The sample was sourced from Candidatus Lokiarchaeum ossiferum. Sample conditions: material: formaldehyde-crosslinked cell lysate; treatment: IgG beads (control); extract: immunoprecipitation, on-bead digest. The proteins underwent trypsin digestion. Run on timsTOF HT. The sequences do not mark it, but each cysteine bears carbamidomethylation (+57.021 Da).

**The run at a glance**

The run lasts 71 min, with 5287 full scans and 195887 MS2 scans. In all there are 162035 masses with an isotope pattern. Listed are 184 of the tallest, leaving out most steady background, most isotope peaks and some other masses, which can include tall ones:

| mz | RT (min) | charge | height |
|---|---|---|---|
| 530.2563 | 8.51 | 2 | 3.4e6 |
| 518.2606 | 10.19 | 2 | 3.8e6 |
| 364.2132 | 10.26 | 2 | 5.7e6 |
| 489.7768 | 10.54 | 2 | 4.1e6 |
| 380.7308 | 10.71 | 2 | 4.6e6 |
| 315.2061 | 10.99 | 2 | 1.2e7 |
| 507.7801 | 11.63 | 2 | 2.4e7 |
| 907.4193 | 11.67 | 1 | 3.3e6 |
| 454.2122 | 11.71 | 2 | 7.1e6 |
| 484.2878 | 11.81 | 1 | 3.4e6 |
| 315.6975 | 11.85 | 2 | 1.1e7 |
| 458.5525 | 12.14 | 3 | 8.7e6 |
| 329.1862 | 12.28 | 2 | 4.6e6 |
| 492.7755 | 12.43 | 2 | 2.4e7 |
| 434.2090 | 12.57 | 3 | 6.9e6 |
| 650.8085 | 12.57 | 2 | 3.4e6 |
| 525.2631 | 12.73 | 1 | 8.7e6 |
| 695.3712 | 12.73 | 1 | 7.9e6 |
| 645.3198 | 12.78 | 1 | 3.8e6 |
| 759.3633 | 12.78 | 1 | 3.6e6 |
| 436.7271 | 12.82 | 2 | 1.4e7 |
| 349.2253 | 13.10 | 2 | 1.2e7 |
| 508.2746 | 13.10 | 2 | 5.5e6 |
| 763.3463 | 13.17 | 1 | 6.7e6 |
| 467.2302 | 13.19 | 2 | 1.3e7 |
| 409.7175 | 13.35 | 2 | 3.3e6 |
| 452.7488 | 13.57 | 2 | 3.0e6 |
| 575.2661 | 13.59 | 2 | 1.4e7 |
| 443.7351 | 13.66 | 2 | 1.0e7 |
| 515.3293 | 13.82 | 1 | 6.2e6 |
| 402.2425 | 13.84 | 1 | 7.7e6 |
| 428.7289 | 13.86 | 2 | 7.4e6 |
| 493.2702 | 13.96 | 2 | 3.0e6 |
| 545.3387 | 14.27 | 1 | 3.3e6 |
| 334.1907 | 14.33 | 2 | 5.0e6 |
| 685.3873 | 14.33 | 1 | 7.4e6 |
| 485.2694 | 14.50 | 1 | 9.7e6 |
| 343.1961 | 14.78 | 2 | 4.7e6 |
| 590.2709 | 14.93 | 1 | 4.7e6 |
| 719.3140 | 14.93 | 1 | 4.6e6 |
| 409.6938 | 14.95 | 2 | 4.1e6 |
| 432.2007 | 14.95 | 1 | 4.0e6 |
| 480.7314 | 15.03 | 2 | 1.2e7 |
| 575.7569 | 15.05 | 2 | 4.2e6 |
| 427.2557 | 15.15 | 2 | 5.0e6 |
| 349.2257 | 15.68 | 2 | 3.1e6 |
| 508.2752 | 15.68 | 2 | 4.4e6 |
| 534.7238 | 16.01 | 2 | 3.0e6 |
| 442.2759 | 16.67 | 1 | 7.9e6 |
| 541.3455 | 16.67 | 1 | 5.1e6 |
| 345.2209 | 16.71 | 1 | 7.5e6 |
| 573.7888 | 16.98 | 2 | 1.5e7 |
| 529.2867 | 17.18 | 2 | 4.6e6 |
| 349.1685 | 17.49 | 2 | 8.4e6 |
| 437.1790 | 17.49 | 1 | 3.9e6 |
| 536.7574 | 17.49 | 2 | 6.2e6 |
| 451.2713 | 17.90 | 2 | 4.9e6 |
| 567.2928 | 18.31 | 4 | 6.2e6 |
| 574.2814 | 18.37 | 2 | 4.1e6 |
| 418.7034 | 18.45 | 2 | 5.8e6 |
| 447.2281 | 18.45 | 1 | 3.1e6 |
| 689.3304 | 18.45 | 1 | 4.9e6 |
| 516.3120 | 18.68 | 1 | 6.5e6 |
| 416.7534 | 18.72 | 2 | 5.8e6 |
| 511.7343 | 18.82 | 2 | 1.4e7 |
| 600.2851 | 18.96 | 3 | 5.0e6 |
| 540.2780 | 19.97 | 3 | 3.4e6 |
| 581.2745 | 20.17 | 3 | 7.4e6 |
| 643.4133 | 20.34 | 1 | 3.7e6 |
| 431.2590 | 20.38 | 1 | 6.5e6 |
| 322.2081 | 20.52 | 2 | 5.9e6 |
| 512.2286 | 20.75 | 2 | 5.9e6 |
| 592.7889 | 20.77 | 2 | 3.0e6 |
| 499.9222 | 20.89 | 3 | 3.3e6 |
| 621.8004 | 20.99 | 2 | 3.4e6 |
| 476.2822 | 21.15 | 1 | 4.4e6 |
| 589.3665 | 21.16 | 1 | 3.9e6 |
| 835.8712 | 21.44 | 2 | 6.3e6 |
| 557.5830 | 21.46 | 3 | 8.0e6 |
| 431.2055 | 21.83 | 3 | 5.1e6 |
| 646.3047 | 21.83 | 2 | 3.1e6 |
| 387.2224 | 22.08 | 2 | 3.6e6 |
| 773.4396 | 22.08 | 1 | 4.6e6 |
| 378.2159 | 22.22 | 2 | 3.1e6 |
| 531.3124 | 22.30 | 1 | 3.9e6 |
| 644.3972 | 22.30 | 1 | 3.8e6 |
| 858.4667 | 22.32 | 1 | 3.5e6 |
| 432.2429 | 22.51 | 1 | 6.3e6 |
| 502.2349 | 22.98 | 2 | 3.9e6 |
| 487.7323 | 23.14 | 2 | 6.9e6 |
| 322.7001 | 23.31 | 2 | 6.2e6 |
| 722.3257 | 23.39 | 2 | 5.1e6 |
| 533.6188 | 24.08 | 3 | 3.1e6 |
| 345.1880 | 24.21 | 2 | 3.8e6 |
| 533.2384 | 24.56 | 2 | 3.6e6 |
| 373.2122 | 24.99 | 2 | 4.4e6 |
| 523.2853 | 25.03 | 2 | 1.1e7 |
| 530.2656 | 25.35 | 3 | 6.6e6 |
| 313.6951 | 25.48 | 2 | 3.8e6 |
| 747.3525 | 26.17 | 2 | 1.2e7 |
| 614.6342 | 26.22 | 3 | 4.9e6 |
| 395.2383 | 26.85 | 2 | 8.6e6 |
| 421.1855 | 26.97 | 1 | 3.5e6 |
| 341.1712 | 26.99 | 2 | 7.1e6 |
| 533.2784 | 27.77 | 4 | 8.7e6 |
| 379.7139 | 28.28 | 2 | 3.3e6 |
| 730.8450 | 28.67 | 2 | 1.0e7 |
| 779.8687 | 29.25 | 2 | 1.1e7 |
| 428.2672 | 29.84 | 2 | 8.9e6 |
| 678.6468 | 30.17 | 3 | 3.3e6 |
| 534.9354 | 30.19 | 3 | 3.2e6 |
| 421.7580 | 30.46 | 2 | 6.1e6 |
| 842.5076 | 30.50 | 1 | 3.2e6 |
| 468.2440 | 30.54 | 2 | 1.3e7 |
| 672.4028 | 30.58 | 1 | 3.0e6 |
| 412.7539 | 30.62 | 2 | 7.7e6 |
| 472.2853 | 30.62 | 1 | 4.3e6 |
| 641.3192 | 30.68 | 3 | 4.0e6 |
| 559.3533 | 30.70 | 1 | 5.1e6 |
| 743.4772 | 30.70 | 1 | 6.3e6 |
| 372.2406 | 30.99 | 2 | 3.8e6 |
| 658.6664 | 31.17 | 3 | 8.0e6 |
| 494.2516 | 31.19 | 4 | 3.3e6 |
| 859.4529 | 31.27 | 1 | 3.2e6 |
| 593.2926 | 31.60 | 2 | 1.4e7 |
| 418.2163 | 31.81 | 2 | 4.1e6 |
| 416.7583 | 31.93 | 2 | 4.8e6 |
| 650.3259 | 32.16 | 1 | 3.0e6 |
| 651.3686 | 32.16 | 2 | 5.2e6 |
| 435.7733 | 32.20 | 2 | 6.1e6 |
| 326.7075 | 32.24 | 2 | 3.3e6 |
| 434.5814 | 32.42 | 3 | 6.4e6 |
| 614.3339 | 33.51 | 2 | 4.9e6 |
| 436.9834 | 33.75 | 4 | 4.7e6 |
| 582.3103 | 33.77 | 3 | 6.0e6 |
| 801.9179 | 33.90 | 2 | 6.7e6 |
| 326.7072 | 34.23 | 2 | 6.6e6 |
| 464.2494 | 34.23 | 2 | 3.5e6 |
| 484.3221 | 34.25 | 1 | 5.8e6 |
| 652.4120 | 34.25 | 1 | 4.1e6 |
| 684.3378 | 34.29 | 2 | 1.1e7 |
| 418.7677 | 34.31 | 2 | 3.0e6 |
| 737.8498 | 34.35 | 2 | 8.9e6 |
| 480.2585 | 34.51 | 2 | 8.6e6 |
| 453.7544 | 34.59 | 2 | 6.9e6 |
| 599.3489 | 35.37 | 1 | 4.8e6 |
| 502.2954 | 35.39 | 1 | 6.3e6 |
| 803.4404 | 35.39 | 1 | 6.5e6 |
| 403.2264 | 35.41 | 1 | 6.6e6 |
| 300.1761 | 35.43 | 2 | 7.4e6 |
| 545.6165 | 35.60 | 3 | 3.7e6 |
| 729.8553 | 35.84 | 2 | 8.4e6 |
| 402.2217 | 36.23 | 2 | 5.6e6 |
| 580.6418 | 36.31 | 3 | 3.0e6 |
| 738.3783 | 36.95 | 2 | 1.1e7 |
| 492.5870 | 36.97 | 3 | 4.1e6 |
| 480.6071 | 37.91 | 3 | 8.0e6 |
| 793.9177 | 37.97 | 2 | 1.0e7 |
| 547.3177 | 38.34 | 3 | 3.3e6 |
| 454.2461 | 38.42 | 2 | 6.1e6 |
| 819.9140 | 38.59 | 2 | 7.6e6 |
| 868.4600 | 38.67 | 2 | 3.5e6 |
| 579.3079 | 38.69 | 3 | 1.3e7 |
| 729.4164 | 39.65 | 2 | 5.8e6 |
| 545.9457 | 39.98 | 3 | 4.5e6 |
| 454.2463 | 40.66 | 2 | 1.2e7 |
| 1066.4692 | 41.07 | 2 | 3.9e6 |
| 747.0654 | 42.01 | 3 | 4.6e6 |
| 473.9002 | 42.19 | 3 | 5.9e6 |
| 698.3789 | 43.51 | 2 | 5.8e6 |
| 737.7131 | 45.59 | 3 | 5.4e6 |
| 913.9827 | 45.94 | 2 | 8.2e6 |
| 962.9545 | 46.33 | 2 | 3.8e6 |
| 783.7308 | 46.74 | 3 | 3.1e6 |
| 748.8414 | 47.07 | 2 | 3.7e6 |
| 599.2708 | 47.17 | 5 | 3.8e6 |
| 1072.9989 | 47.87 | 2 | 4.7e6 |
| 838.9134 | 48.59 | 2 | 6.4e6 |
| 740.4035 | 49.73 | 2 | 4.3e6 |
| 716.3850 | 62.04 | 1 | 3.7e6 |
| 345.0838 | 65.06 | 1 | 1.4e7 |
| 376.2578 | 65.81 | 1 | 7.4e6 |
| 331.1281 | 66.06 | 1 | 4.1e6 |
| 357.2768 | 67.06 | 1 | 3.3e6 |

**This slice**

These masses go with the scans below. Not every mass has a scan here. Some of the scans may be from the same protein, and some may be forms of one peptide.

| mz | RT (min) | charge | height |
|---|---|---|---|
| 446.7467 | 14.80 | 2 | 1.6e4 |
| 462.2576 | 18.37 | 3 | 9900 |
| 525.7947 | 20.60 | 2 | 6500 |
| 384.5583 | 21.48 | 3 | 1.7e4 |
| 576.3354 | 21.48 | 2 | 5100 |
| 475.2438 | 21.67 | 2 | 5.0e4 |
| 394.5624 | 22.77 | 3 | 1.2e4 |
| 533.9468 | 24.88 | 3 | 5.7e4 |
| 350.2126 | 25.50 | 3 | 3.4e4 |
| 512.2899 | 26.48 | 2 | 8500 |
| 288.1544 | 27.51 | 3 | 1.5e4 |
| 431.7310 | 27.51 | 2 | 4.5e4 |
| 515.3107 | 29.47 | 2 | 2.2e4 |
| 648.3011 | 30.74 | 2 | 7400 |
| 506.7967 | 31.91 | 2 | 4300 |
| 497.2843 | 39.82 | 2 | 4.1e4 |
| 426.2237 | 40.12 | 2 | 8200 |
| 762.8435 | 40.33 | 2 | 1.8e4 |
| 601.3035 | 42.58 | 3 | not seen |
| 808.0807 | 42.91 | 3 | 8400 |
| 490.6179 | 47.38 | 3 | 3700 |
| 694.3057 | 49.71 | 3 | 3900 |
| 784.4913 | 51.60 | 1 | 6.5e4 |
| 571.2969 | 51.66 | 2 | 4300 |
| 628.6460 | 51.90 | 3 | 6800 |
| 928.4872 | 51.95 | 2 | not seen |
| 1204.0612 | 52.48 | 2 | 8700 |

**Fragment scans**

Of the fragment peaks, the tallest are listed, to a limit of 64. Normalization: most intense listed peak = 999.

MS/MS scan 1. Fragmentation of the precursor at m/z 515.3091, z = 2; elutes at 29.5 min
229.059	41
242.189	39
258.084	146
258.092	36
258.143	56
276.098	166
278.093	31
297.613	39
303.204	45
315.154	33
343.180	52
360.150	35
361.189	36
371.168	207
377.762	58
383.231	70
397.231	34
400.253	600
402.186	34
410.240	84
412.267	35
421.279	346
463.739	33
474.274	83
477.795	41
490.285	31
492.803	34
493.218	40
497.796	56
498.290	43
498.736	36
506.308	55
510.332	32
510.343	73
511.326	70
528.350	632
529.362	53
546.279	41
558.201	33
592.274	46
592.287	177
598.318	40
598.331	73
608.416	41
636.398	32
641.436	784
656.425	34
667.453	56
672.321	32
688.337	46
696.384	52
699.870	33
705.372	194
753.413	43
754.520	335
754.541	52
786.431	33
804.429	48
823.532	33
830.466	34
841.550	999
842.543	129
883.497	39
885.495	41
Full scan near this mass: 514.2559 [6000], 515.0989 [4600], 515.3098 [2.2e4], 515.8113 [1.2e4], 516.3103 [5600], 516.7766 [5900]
Top hit: GMSLIKPGVK [high, 99%]
Source protein: Methionine aminopeptidase (NEF87_004454, A0ABY6I018)
Annotation: b3-18 258.092, b3 276.098, y3 303.204, b4-18 371.168, y7^2+ 377.762, y4-17 383.231, y4 400.253, y8-18^2+ 412.267, y8^2+ 421.279, y9-18^2+ 477.795, precursor-18^2+ 506.308, y5-17 511.326, y5 528.350, y6 641.436, y7 754.520, y8-18 823.532, y8 841.550, b9 883.497

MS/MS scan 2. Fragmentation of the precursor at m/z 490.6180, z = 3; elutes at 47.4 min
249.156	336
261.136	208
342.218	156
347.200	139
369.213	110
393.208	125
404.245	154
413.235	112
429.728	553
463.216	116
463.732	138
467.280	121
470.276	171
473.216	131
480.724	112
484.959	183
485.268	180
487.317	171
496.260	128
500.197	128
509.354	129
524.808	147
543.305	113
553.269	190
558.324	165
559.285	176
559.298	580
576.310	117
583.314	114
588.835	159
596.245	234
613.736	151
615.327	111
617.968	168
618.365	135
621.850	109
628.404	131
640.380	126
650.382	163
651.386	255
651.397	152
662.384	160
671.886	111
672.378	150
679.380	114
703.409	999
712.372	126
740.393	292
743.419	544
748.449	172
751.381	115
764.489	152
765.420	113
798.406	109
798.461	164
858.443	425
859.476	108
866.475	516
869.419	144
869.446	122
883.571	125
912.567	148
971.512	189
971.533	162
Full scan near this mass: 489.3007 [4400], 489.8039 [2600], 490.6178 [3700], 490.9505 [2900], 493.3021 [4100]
Top hit: KVGTILDAIHAGFK [high, 99%]
Source protein: NADPH dehydrogenase (NEF87_004721, A0ABY6I0U1)
Annotation: b4-17 369.213, y8^2+ 429.728, b10^2+ 524.808, y5 559.298, b12^2+ 588.835, y12^2+ 621.850, b13^2+ 662.384, y6 672.378, y7 743.419, b8 798.461, y8 858.443, y9 971.533

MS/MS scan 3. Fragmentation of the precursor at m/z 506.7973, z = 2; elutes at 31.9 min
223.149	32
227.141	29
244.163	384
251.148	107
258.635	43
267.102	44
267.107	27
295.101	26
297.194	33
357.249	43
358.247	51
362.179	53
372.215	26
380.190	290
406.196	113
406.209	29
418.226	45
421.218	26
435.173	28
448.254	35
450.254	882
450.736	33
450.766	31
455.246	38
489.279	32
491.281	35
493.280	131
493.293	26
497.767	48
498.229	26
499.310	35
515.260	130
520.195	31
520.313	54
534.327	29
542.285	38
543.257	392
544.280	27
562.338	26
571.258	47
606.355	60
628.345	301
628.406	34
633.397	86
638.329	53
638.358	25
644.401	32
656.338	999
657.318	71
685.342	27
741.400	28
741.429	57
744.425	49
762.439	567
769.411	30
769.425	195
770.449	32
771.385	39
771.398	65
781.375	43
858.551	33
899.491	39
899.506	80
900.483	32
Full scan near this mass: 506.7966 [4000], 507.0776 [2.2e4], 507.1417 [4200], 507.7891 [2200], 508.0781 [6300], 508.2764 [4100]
Top hit: HLELYLPK [medium, 65%]; else HLLEYLPK [very low, 10%]
Annotation, assuming the first: y2-17 227.141, y2 244.163, b2 251.148, y3 357.249, b3-18 362.179, b3 380.190, internal ELY 406.196, b4 493.280, y4 520.313, a5 628.345, y5 633.397, b5-18 638.329, b5 656.338, a6 741.429, y6-18 744.425, y6 762.439, b6 769.425

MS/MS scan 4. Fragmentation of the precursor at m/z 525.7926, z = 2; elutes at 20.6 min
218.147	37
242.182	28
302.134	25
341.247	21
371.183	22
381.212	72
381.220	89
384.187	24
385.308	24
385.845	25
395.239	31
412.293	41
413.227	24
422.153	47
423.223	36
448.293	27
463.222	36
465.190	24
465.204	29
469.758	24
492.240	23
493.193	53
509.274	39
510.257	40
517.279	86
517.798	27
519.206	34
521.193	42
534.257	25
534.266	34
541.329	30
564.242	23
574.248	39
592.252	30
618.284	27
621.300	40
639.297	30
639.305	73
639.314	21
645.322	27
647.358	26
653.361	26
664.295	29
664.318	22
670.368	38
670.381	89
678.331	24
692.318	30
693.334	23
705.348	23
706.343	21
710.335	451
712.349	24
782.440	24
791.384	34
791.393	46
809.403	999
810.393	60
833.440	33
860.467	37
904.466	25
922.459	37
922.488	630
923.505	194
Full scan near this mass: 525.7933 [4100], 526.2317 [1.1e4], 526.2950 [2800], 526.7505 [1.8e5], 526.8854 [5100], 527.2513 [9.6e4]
Top hit: KIVAEEYAK [high, 99%]
Source protein: NADPH dehydrogenase (NEF87_004721, A0ABY6I0U1)
Annotation: y2 218.147, b2 242.182, y3 381.212, b4 412.293, internal EEY 422.153, y4-18 492.240, internal AEEY 493.193, y4 510.257, precursor-17^2+ 517.279, b5 541.329, y5-18 621.300, y5 639.297, b6-17 653.361, b6 670.381, y6-18 692.318, y6 710.335, y7-18 791.393, y7 809.403, b7 833.440, b8 904.466, y8 922.488

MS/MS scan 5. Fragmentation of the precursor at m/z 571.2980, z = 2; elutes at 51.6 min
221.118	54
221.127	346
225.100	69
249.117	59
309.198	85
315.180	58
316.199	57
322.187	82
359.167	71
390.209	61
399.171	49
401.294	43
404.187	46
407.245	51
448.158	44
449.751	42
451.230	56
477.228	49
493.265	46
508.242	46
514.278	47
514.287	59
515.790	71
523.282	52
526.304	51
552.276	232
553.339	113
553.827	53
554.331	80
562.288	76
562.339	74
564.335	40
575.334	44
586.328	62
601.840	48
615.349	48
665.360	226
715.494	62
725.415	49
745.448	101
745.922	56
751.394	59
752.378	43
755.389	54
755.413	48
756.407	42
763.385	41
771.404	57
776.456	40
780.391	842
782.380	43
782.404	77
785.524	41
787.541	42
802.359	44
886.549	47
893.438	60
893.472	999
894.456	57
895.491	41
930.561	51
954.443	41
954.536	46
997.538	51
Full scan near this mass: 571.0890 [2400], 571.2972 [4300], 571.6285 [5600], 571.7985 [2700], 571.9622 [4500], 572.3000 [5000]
Top hit: TFIDITEFR [high, 99%]
Source protein: NADPH dehydrogenase (NEF87_004721, A0ABY6I0U1)
Annotation: a2 221.127, y2 322.187, y3 451.230, b4 477.228, y4 552.276, precursor-18^2+ 562.288, y5 665.360, y6 780.391, y7 893.472

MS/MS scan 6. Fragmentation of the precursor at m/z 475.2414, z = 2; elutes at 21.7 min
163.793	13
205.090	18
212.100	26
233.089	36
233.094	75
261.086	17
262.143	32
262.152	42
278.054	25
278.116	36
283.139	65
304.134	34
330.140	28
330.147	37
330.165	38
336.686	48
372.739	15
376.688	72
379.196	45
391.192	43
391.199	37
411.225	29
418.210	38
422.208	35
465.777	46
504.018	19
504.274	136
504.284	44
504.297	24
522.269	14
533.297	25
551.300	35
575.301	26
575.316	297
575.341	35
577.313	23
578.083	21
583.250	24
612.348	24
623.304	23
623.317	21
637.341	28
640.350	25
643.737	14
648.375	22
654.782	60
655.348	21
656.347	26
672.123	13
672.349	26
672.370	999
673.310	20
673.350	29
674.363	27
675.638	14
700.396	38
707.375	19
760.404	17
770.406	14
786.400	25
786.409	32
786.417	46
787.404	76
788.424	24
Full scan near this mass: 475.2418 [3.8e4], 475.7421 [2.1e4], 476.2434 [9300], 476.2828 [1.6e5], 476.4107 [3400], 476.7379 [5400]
Top hit: no peptide assigned

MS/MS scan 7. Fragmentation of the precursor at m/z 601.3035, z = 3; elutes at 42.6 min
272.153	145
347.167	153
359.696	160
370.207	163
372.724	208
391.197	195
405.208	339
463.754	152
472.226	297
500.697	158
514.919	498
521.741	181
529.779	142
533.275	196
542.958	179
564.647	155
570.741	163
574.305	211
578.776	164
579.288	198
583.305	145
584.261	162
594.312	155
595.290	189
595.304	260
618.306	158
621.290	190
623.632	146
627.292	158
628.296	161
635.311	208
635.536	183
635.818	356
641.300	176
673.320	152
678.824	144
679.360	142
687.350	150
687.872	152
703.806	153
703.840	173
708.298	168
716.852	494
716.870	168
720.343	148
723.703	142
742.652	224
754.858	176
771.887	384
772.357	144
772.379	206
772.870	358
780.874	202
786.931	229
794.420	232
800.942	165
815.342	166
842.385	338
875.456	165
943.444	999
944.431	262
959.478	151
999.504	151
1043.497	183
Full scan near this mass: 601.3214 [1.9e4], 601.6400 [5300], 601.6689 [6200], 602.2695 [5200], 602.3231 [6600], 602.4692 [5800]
Top hit: AGIQYINVTGGWHETR [fairly high, 90%]
Source protein: NADPH dehydrogenase (NEF87_004721, A0ABY6I0U1)
Annotation: b4 370.207, internal YIN 391.197, y3 405.208, y8^2+ 472.226, b5 533.275, y10^2+ 578.776, precursor-18^3+ 595.304, y11^2+ 635.311, y12^2+ 716.852, b14-18^2+ 754.858, y13-18^2+ 771.887, y13-17^2+ 772.357, y13^2+ 780.874, y7 842.385, y8 943.444

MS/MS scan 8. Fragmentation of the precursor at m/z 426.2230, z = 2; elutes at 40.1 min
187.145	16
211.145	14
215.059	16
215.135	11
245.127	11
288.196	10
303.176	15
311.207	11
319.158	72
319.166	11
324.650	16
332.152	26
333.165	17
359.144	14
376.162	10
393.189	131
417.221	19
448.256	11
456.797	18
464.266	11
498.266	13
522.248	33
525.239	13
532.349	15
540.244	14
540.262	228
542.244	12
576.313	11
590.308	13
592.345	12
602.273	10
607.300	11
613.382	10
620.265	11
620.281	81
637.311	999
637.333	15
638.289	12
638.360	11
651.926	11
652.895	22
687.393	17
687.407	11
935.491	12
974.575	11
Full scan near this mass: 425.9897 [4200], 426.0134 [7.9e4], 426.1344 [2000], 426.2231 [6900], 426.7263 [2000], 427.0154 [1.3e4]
Top hit: TLPFSMR [medium, 65%]
Source protein: Methionine aminopeptidase (NEF87_004454, A0ABY6I018), if the peptide is right
Annotation: a2 187.145, internal LP 211.145, b2 215.135, internal PF 245.127, y5^2+ 319.158, y3-17 376.162, y3 393.189, precursor-18^2+ 417.221, y4-18 522.248, y4 540.262, y5-17 620.281, y5 637.311

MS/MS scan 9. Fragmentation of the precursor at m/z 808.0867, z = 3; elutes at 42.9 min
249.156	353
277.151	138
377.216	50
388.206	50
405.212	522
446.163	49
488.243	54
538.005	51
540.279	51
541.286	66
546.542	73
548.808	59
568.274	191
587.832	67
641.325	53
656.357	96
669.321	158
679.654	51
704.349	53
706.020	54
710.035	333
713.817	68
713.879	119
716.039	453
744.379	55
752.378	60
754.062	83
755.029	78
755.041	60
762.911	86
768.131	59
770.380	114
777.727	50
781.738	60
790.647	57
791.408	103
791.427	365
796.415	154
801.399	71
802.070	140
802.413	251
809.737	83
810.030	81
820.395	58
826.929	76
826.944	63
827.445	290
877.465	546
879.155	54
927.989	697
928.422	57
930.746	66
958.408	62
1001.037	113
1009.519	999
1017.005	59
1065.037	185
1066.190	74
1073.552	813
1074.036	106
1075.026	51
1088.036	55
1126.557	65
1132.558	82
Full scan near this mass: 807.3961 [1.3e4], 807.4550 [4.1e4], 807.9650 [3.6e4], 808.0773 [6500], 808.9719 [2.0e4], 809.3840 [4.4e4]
Top hit: YIQYTTAGVNHPVQYGAIEGLK [fairly high, 90%]
Source protein: Aromatic-amino-acid aminotransferase 2 (NEF87_002444, A0ABY6HUD6)
Annotation: a2 249.156, b2 277.151, a3 377.216, b3 405.212, a4 540.279, b4 568.274, y11^2+ 587.832, a5 641.325, y12^2+ 656.357, b5 669.321, y20^3+ 716.039, y14^2+ 762.911, b6 770.380, y15^2+ 791.427, precursor-18^3+ 802.070, precursor-17^3+ 802.413, y16^2+ 826.944, y17^2+ 877.465, y18^2+ 927.989, y19^2+ 1009.519, y20-17^2+ 1065.037, y20^2+ 1073.552

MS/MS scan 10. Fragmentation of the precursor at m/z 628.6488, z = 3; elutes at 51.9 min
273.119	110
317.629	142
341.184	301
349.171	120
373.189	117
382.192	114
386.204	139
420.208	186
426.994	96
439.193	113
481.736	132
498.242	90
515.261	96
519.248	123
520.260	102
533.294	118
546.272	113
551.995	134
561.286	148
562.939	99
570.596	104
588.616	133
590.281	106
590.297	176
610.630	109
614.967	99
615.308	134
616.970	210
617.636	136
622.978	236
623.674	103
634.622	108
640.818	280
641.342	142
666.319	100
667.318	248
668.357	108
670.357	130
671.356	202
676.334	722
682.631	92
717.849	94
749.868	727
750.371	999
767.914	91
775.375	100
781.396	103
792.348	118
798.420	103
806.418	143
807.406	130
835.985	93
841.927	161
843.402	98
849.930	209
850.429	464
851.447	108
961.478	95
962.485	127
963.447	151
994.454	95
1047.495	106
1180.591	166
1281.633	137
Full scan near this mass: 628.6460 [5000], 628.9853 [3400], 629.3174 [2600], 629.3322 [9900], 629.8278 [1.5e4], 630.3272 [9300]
Top hit: ANSLFATAFYQHLADSK [medium, 75%]
Annotation: b3 273.119, y3 349.171, b4 386.204, y4 420.208, b5-18 515.261, y5 533.294, y9-17^2+ 546.272, y10^2+ 590.297, precursor-17^3+ 622.978, y11^2+ 640.818, b12-18^2+ 667.318, y6 670.357, b12^2+ 676.334, y13^2+ 749.868, y13^2+ 13C 750.371, y7-17 781.396, y7 798.420, y14^2+ 806.418, y15^2+ 849.930, y8 961.478

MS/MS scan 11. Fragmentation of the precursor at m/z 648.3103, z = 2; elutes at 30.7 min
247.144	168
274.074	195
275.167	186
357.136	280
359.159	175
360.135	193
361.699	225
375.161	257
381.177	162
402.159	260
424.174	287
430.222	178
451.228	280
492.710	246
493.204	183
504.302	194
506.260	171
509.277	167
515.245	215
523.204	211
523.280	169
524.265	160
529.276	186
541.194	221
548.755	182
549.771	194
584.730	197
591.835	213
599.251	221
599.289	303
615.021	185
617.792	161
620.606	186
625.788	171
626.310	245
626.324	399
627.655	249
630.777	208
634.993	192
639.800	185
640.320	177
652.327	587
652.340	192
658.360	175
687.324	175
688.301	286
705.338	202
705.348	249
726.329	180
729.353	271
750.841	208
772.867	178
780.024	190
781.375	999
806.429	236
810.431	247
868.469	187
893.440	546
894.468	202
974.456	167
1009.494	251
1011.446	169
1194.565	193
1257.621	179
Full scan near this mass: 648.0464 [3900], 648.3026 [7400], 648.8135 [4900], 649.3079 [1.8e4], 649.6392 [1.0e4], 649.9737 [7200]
Top hit: TGENIEETFQK [high, 99%]
Source protein: GTP-binding protein (NEF87_003943, A0ABY6HWC9)
Annotation: y2 275.167, b4 402.159, y4-17 506.260, b5 515.245, y4 523.280, precursor-17^2+ 639.800, y5 652.327, y6 781.375, y7 894.468, y10 1194.565

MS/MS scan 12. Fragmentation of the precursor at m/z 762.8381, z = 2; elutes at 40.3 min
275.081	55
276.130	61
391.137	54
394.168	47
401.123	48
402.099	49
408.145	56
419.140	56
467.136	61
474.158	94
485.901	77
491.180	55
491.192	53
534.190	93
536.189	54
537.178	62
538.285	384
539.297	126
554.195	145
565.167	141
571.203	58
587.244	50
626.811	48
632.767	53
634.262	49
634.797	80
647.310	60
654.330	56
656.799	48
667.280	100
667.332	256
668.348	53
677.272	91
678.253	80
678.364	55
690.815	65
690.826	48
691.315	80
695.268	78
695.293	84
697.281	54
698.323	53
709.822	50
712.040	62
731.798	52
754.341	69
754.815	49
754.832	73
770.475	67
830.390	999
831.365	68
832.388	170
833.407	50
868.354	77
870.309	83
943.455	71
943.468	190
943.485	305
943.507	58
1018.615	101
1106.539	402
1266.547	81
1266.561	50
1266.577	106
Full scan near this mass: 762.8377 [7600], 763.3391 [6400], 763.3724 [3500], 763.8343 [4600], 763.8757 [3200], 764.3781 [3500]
Top hit: GSNCYIYEYDLK [high, 99%]
Source protein: Methionine aminopeptidase (NEF87_004454, A0ABY6I018)
Annotation: internal NC 275.081, b4-18 401.123, internal EYD 408.145, b4 419.140, y4 538.285, b5-17 565.167, internal YEYD 571.203, y5 667.332, b6-18 677.272, b6-17 678.253, y10^2+ 690.815, y10^2+ 13C 691.315, b6 695.293, y6 830.390, y7 943.485, y8 1106.539, y9 1266.577

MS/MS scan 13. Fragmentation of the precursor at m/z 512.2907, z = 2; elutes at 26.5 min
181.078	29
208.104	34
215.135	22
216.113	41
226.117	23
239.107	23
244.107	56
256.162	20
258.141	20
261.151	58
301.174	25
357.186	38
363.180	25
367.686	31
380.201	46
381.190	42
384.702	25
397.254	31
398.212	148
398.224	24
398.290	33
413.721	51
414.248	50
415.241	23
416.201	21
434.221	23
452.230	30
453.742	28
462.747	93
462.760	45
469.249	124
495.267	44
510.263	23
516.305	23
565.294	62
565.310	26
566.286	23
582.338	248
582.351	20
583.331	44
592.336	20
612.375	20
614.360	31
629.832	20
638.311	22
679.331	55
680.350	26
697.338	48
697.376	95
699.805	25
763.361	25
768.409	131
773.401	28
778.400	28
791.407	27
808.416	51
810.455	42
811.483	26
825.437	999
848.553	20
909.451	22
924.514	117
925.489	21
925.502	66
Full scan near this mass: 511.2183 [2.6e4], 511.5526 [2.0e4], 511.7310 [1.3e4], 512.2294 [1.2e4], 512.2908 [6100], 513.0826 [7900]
Top hit: VVGWIAHNK [high, 99%]
Source protein: Methionine aminopeptidase (NEF87_004454, A0ABY6I018)
Annotation: internal GW-28 216.113, internal GW 244.107, b3 256.162, y2 261.151, y3-18 380.201, y3-17 381.190, y6^2+ 384.702, y3 398.212, y4-17 452.230, y8^2+ 462.760, y4 469.249, y5-17 565.310, y5 582.338, y6 768.409, y7-17 808.416, y7 825.437, y8 924.514

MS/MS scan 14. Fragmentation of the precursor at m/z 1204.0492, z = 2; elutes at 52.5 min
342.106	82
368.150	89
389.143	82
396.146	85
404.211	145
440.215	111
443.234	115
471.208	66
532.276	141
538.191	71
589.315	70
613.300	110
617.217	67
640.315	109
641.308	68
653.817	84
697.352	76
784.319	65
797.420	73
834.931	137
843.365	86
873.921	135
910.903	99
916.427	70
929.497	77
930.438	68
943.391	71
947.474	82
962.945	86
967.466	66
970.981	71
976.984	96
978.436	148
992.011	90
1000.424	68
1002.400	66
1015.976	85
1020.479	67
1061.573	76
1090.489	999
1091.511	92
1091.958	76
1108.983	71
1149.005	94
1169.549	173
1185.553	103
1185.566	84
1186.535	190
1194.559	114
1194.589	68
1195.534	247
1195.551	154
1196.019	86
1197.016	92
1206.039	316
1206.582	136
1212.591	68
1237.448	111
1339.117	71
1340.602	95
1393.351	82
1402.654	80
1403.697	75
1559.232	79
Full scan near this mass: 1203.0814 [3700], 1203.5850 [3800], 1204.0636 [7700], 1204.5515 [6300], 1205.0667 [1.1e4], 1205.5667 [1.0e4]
Top hit: LNPEWGMDGDEFSNALVQEQK [fairly high, 90%]
Source protein: Aromatic-amino-acid aminotransferase 2 (NEF87_002444, A0ABY6HUD6)
Annotation: y3 404.211, y4 532.276, b5 640.315, y8 929.497, b8 943.391, b9 1000.424, y19^2+ 1090.489, precursor-17^2+ 1195.534

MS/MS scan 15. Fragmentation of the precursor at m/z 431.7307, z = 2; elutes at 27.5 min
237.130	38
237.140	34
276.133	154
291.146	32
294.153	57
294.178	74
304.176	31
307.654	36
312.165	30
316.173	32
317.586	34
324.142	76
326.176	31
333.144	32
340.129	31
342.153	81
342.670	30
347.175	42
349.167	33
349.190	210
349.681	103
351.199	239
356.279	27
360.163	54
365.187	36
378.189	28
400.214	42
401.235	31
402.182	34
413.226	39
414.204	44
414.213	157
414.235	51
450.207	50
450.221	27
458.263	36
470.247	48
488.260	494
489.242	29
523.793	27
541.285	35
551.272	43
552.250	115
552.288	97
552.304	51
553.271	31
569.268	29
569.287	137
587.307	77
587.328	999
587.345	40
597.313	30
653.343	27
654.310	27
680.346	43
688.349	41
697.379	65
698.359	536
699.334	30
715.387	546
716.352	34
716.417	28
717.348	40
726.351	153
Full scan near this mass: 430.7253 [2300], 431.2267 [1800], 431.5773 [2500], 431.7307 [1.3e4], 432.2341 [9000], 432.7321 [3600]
Top hit: FQVHGFK [high, 99%]
Source protein: Methionine aminopeptidase (NEF87_004454, A0ABY6I018)
Annotation: b2 276.133, internal VHG 294.153, y2 294.178, internal HGF 342.153, y6-17^2+ 349.681, y3 351.199, y4-18 470.247, y4 488.260, a5 541.285, b5-18 551.272, b5-17 552.250, b5 569.287, y5 587.328, y6-17 698.359, b6-17 699.334, y6 715.387, b6 716.352

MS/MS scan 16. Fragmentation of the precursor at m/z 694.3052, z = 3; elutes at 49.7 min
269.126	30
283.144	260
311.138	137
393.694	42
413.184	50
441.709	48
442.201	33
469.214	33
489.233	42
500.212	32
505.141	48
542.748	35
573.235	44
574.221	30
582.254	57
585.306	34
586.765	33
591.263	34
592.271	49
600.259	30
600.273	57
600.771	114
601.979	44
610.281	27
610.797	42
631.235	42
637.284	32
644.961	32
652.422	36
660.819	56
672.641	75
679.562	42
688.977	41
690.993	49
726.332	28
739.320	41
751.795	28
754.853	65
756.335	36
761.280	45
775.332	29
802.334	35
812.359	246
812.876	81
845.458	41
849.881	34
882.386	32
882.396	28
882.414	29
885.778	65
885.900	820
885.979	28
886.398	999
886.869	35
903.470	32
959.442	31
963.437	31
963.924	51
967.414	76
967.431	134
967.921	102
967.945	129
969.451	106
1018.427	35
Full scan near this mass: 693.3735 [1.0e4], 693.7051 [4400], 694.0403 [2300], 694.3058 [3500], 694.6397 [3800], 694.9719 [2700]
Top hit: FYFDGMTHISPASYEGMK [high, 99%]
Source protein: Aromatic-amino-acid aminotransferase 2 (NEF87_002444, A0ABY6HUD6)
Annotation: a2 283.144, b2 311.138, y8^2+ 441.709, b8^2+ 500.212, b4 573.235, b10-18^2+ 591.263, b10^2+ 600.259, y11^2+ 610.281, y12^2+ 660.819, y13^2+ 726.332, y14^2+ 754.853, y15^2+ 812.359, y8 882.396, y16^2+ 885.900, y16^2+ 13C 886.398, y17^2+ 967.431, b17^2+ 967.921, y9 969.451

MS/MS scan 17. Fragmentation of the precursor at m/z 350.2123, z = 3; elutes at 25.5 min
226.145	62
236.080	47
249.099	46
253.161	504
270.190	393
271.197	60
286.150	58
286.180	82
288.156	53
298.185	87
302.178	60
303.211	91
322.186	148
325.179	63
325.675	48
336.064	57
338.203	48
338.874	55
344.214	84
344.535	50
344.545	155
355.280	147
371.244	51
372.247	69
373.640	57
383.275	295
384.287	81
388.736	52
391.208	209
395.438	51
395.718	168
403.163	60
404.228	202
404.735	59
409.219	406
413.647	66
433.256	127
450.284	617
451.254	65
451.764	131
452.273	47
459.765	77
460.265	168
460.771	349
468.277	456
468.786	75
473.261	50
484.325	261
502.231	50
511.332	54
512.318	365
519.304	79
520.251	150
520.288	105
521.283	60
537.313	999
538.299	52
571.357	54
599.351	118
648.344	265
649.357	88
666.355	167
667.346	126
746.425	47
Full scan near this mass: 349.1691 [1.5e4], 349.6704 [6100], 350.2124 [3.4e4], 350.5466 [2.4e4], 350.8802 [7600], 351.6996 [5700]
Top hit: LRLESFRK [high, 99%]
Source protein: Methionine aminopeptidase (NEF87_004454, A0ABY6I018)
Annotation: b2-17 253.161, b2 270.190, y2 303.211, precursor-18^3+ 344.214, precursor-17^3+ 344.535, a3 355.280, b3 383.275, internal SFR 391.208, y3-17 433.256, y3 450.284, b7^2+ 451.764, y7-17^2+ 459.765, y7^2+ 468.277, a4 484.325, b4 512.318, y4-18 519.304, internal ESFR 520.251, y4-17 520.288, y4 537.313, a5 571.357, b5 599.351, y5-18 648.344, y5 666.355, b6 746.425

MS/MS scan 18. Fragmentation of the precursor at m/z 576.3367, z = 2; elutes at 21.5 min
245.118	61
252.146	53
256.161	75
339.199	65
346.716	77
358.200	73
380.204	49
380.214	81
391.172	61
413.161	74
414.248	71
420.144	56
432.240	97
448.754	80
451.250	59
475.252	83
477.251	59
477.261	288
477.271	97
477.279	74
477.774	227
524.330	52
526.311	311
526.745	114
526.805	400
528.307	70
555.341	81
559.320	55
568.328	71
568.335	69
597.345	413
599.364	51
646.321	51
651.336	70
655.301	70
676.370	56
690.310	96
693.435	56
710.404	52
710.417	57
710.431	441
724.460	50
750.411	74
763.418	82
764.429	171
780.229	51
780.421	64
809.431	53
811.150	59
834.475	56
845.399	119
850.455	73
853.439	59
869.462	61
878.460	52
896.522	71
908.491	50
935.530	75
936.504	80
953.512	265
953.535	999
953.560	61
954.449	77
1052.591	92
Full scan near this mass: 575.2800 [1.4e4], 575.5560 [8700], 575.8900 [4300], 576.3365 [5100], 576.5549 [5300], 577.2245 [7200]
Relative to scan 13, this peptide measures about 128.09 Da heavier. The peaks in common include scan 13's b3. Moved by the same mass, divided by the ion's charge: that scan's y3 to 526.311 (y4 here), y4 to 597.345 (y5 here), y5 to 710.431 (y6 here), y6^2+ to 448.754 (y7^2+ here), y7 to 953.535 (y8 here).
Top hit: VVGWIAHNKK [high, 99%]
Source protein: Methionine aminopeptidase (NEF87_004454, A0ABY6I018)
Annotation: b3 256.161, internal HNK 380.204, y7^2+ 448.754, y8^2+ 477.271, y4 526.311, y9^2+ 526.805, y5 597.345, y6 710.431, b7 763.418, y7 896.522, y8-17 936.504, y8 953.535, y9 1052.591

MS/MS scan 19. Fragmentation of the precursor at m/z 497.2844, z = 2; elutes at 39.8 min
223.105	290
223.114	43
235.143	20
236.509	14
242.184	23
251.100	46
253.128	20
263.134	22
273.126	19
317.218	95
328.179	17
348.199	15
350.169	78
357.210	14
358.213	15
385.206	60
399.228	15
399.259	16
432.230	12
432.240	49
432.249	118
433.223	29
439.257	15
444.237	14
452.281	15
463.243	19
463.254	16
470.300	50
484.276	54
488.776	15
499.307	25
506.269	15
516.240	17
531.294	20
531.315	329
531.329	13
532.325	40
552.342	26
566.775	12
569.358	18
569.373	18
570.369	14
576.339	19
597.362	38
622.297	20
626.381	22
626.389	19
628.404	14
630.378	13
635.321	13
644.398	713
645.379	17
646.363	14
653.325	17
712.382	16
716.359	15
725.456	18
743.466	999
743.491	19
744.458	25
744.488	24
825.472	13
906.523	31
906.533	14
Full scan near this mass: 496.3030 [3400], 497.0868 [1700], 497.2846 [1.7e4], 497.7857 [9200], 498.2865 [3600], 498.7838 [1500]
Top hit: SYVLVDGIK [high, 99%]
Source protein: 50S ribosomal protein L14e (NEF87_001853, A0ABY6HPX6)
Annotation: a2 223.105, y2-18 242.184, b2 251.100, y3 317.218, b3 350.169, internal LVDG 385.206, y4 432.249, b4 463.254, precursor-17^2+ 488.776, y5 531.315, y6-18 626.389, y6 644.398, b7-18 716.359, y7-18 725.456, y7 743.466, y8 906.533

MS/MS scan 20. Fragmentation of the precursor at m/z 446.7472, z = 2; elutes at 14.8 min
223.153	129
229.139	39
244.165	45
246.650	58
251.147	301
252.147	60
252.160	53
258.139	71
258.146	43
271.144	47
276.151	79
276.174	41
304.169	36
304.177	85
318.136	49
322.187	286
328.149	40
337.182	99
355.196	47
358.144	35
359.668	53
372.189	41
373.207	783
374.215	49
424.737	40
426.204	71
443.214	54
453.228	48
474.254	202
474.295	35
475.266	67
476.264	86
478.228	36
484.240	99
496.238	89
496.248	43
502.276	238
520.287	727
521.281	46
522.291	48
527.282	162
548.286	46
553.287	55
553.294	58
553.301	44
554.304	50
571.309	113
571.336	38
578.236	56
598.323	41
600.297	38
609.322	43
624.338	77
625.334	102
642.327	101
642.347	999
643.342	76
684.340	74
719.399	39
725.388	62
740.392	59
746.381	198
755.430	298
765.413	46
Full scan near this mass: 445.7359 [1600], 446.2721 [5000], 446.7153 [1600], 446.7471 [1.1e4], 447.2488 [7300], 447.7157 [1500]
Top hit: HLAPTPEK [high, 99%]
Source protein: 50S ribosomal protein L14e (NEF87_001853, A0ABY6HPX6)
Annotation: a2 223.153, b2 251.147, y2-18 258.146, y2 276.151, b3-18 304.177, b3 322.187, internal TPE 328.149, y3-18 355.196, y3 373.207, y4 474.254, b5-18 502.276, b5 520.287, y5-18 553.301, y5 571.309, y6-18 624.338, y6 642.347, b7 746.381, y7 755.430

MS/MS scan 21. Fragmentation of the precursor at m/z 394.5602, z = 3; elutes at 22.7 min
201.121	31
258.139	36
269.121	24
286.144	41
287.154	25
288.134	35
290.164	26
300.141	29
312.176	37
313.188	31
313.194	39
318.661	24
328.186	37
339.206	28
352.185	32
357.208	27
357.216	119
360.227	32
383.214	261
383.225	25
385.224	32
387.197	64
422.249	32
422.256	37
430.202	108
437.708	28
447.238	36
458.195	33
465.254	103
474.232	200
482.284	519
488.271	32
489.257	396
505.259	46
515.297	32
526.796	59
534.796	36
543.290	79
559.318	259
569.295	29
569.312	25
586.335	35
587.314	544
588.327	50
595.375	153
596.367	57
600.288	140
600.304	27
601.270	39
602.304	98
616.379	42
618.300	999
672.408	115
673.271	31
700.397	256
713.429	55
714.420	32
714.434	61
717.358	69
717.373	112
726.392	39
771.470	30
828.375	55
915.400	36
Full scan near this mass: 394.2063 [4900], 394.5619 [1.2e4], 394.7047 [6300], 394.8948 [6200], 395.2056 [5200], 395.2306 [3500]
Top hit: DRTTLIVAHR [high, 99%]
Source protein: Vitamin B12 import ATP-binding protein BtuD (NEF87_003970, A0ABY6HW00)
Annotation: y2 312.176, y3 383.214, y4-17 465.254, b4 474.232, y4 482.284, a5 559.318, b5-18 569.312, b5 587.314, y5 595.375, b6 700.397

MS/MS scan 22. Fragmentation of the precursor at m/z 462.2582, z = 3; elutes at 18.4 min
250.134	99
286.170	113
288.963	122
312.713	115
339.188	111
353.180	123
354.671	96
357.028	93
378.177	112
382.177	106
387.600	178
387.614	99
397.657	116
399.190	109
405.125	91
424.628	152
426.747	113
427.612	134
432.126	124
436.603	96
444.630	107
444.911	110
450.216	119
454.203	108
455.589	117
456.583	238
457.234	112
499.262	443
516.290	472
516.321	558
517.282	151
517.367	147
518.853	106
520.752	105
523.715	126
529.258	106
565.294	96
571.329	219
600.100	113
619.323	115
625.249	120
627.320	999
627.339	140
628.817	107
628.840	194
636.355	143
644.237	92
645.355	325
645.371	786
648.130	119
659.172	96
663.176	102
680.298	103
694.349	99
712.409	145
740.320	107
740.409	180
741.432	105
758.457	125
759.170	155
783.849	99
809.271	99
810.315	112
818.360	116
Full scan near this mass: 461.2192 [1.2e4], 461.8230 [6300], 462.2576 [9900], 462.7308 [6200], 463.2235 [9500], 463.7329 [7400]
Top hit: IRNDQLENVRK [high, 98%]
Source protein: NADPH dehydrogenase (NEF87_004721, A0ABY6I0U1)
Annotation: b4^2+ 250.134, precursor-17^3+ 456.583, b4 499.262, y4 516.321, b5 627.320, y10-18^2+ 627.339, y10^2+ 636.355, y5 645.371, a6 712.409, b6 740.409, y6-17 741.432, y6 758.457

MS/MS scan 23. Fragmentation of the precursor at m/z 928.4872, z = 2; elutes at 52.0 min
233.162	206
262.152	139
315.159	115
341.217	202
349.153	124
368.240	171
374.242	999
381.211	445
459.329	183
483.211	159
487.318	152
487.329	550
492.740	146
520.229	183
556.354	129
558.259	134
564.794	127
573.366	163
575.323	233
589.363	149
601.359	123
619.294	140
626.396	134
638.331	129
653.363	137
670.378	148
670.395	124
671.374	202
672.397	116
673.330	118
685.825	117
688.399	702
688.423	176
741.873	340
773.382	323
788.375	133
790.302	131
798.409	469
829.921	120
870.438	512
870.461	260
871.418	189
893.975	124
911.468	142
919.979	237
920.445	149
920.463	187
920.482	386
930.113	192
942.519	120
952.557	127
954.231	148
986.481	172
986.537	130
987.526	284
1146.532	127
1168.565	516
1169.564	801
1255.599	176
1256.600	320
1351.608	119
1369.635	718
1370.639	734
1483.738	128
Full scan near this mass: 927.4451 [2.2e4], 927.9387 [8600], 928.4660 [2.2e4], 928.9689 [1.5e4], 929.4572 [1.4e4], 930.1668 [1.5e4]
Top hit: FILINSPSNPTGYAFSK [high, 99%]
Source protein: Aromatic-amino-acid aminotransferase 2 (NEF87_002444, A0ABY6HUD6)
Annotation: a2 233.162, internal LIN 341.217, b3 374.242, y3 381.211, b4 487.329, y9^2+ 492.740, b5 601.359, y12-18^2+ 619.294, b6-18 670.395, b6-17 671.374, b6 688.399, y14^2+ 741.873, y7 773.382, y15^2+ 798.409, y8 870.438, precursor-17^2+ 919.979, precursor-17^2+ 13C 920.482, b9 986.537, y11 1168.565, y12 1255.599, y13-18 1351.608, y13 1369.635, y13 13C 1370.639

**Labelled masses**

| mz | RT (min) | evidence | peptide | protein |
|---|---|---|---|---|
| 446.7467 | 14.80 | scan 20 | HLAPTPEK | 50S ribosomal protein L14e (A0ABY6HPX6) |
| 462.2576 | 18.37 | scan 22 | IRNDQLENVRK | NADPH dehydrogenase (A0ABY6I0U1) |
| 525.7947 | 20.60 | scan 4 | KIVAEEYAK | NADPH dehydrogenase (A0ABY6I0U1) |
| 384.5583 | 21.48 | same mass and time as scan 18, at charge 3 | VVGWIAHNKK | Methionine aminopeptidase (A0ABY6I018) |
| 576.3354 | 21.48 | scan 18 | VVGWIAHNKK | Methionine aminopeptidase (A0ABY6I018) |
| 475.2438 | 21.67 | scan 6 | unassigned | - |
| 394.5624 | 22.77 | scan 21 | DRTTLIVAHR | Vitamin B12 import ATP-binding protein BtuD (A0ABY6HW00) |
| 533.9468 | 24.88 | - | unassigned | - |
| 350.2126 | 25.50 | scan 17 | LRLESFRK | Methionine aminopeptidase (A0ABY6I018) |
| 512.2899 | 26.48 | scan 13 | VVGWIAHNK | Methionine aminopeptidase (A0ABY6I018) |
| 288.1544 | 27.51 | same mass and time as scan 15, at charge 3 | FQVHGFK | Methionine aminopeptidase (A0ABY6I018) |
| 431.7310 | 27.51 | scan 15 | FQVHGFK | Methionine aminopeptidase (A0ABY6I018) |
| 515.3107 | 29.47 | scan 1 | GMSLIKPGVK | Methionine aminopeptidase (A0ABY6I018) |
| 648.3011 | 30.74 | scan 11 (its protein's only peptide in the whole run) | TGENIEETFQK | GTP-binding protein (A0ABY6HWC9) (rests on one peptide) |
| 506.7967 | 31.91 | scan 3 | HLELYLPK (uncertain) | - |
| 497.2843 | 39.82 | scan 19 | SYVLVDGIK | 50S ribosomal protein L14e (A0ABY6HPX6) |
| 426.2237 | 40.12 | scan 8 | TLPFSMR (uncertain) | Methionine aminopeptidase (A0ABY6I018), if the peptide is right |
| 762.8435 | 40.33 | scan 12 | GSNCYIYEYDLK | Methionine aminopeptidase (A0ABY6I018) |
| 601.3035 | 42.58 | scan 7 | AGIQYINVTGGWHETR | NADPH dehydrogenase (A0ABY6I0U1) |
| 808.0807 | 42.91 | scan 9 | YIQYTTAGVNHPVQYGAIEGLK | Aromatic-amino-acid aminotransferase 2 (A0ABY6HUD6) |
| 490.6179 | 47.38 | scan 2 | KVGTILDAIHAGFK | NADPH dehydrogenase (A0ABY6I0U1) |
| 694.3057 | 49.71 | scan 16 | FYFDGMTHISPASYEGMK | Aromatic-amino-acid aminotransferase 2 (A0ABY6HUD6) |
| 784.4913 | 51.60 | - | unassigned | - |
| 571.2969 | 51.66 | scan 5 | TFIDITEFR | NADPH dehydrogenase (A0ABY6I0U1) |
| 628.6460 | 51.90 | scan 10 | ANSLFATAFYQHLADSK (uncertain) | - |
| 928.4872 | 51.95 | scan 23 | FILINSPSNPTGYAFSK | Aromatic-amino-acid aminotransferase 2 (A0ABY6HUD6) |
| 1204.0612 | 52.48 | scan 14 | LNPEWGMDGDEFSNALVQEQK | Aromatic-amino-acid aminotransferase 2 (A0ABY6HUD6) |

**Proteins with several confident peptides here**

- Scans 1, 12, 13, 15, 17 and 18: 6 peptides of Methionine aminopeptidase (NEF87_004454, A0ABY6I018). These scans cover residues 42-49, 161-170, 201-207, 242-253 and 267-276 of its 337 residues. Scan 8 may belong here too.
- Scans 2, 4, 5, 7 and 22: 5 peptides of NADPH dehydrogenase (NEF87_004721, A0ABY6I0U1). These scans cover residues 237-261, 329-339, 595-603 and 673-686 of its 696 residues.
- Scans 9, 14, 16 and 23: 4 peptides of Aromatic-amino-acid aminotransferase 2 (NEF87_002444, A0ABY6HUD6). These scans cover residues 163-179, 205-222, 258-279 and 324-344 of its 389 residues.
- Scans 19 and 20: 2 peptides of 50S ribosomal protein L14e (NEF87_001853, A0ABY6HPX6). These scans cover residues 31-39 and 49-56 of its 89 residues.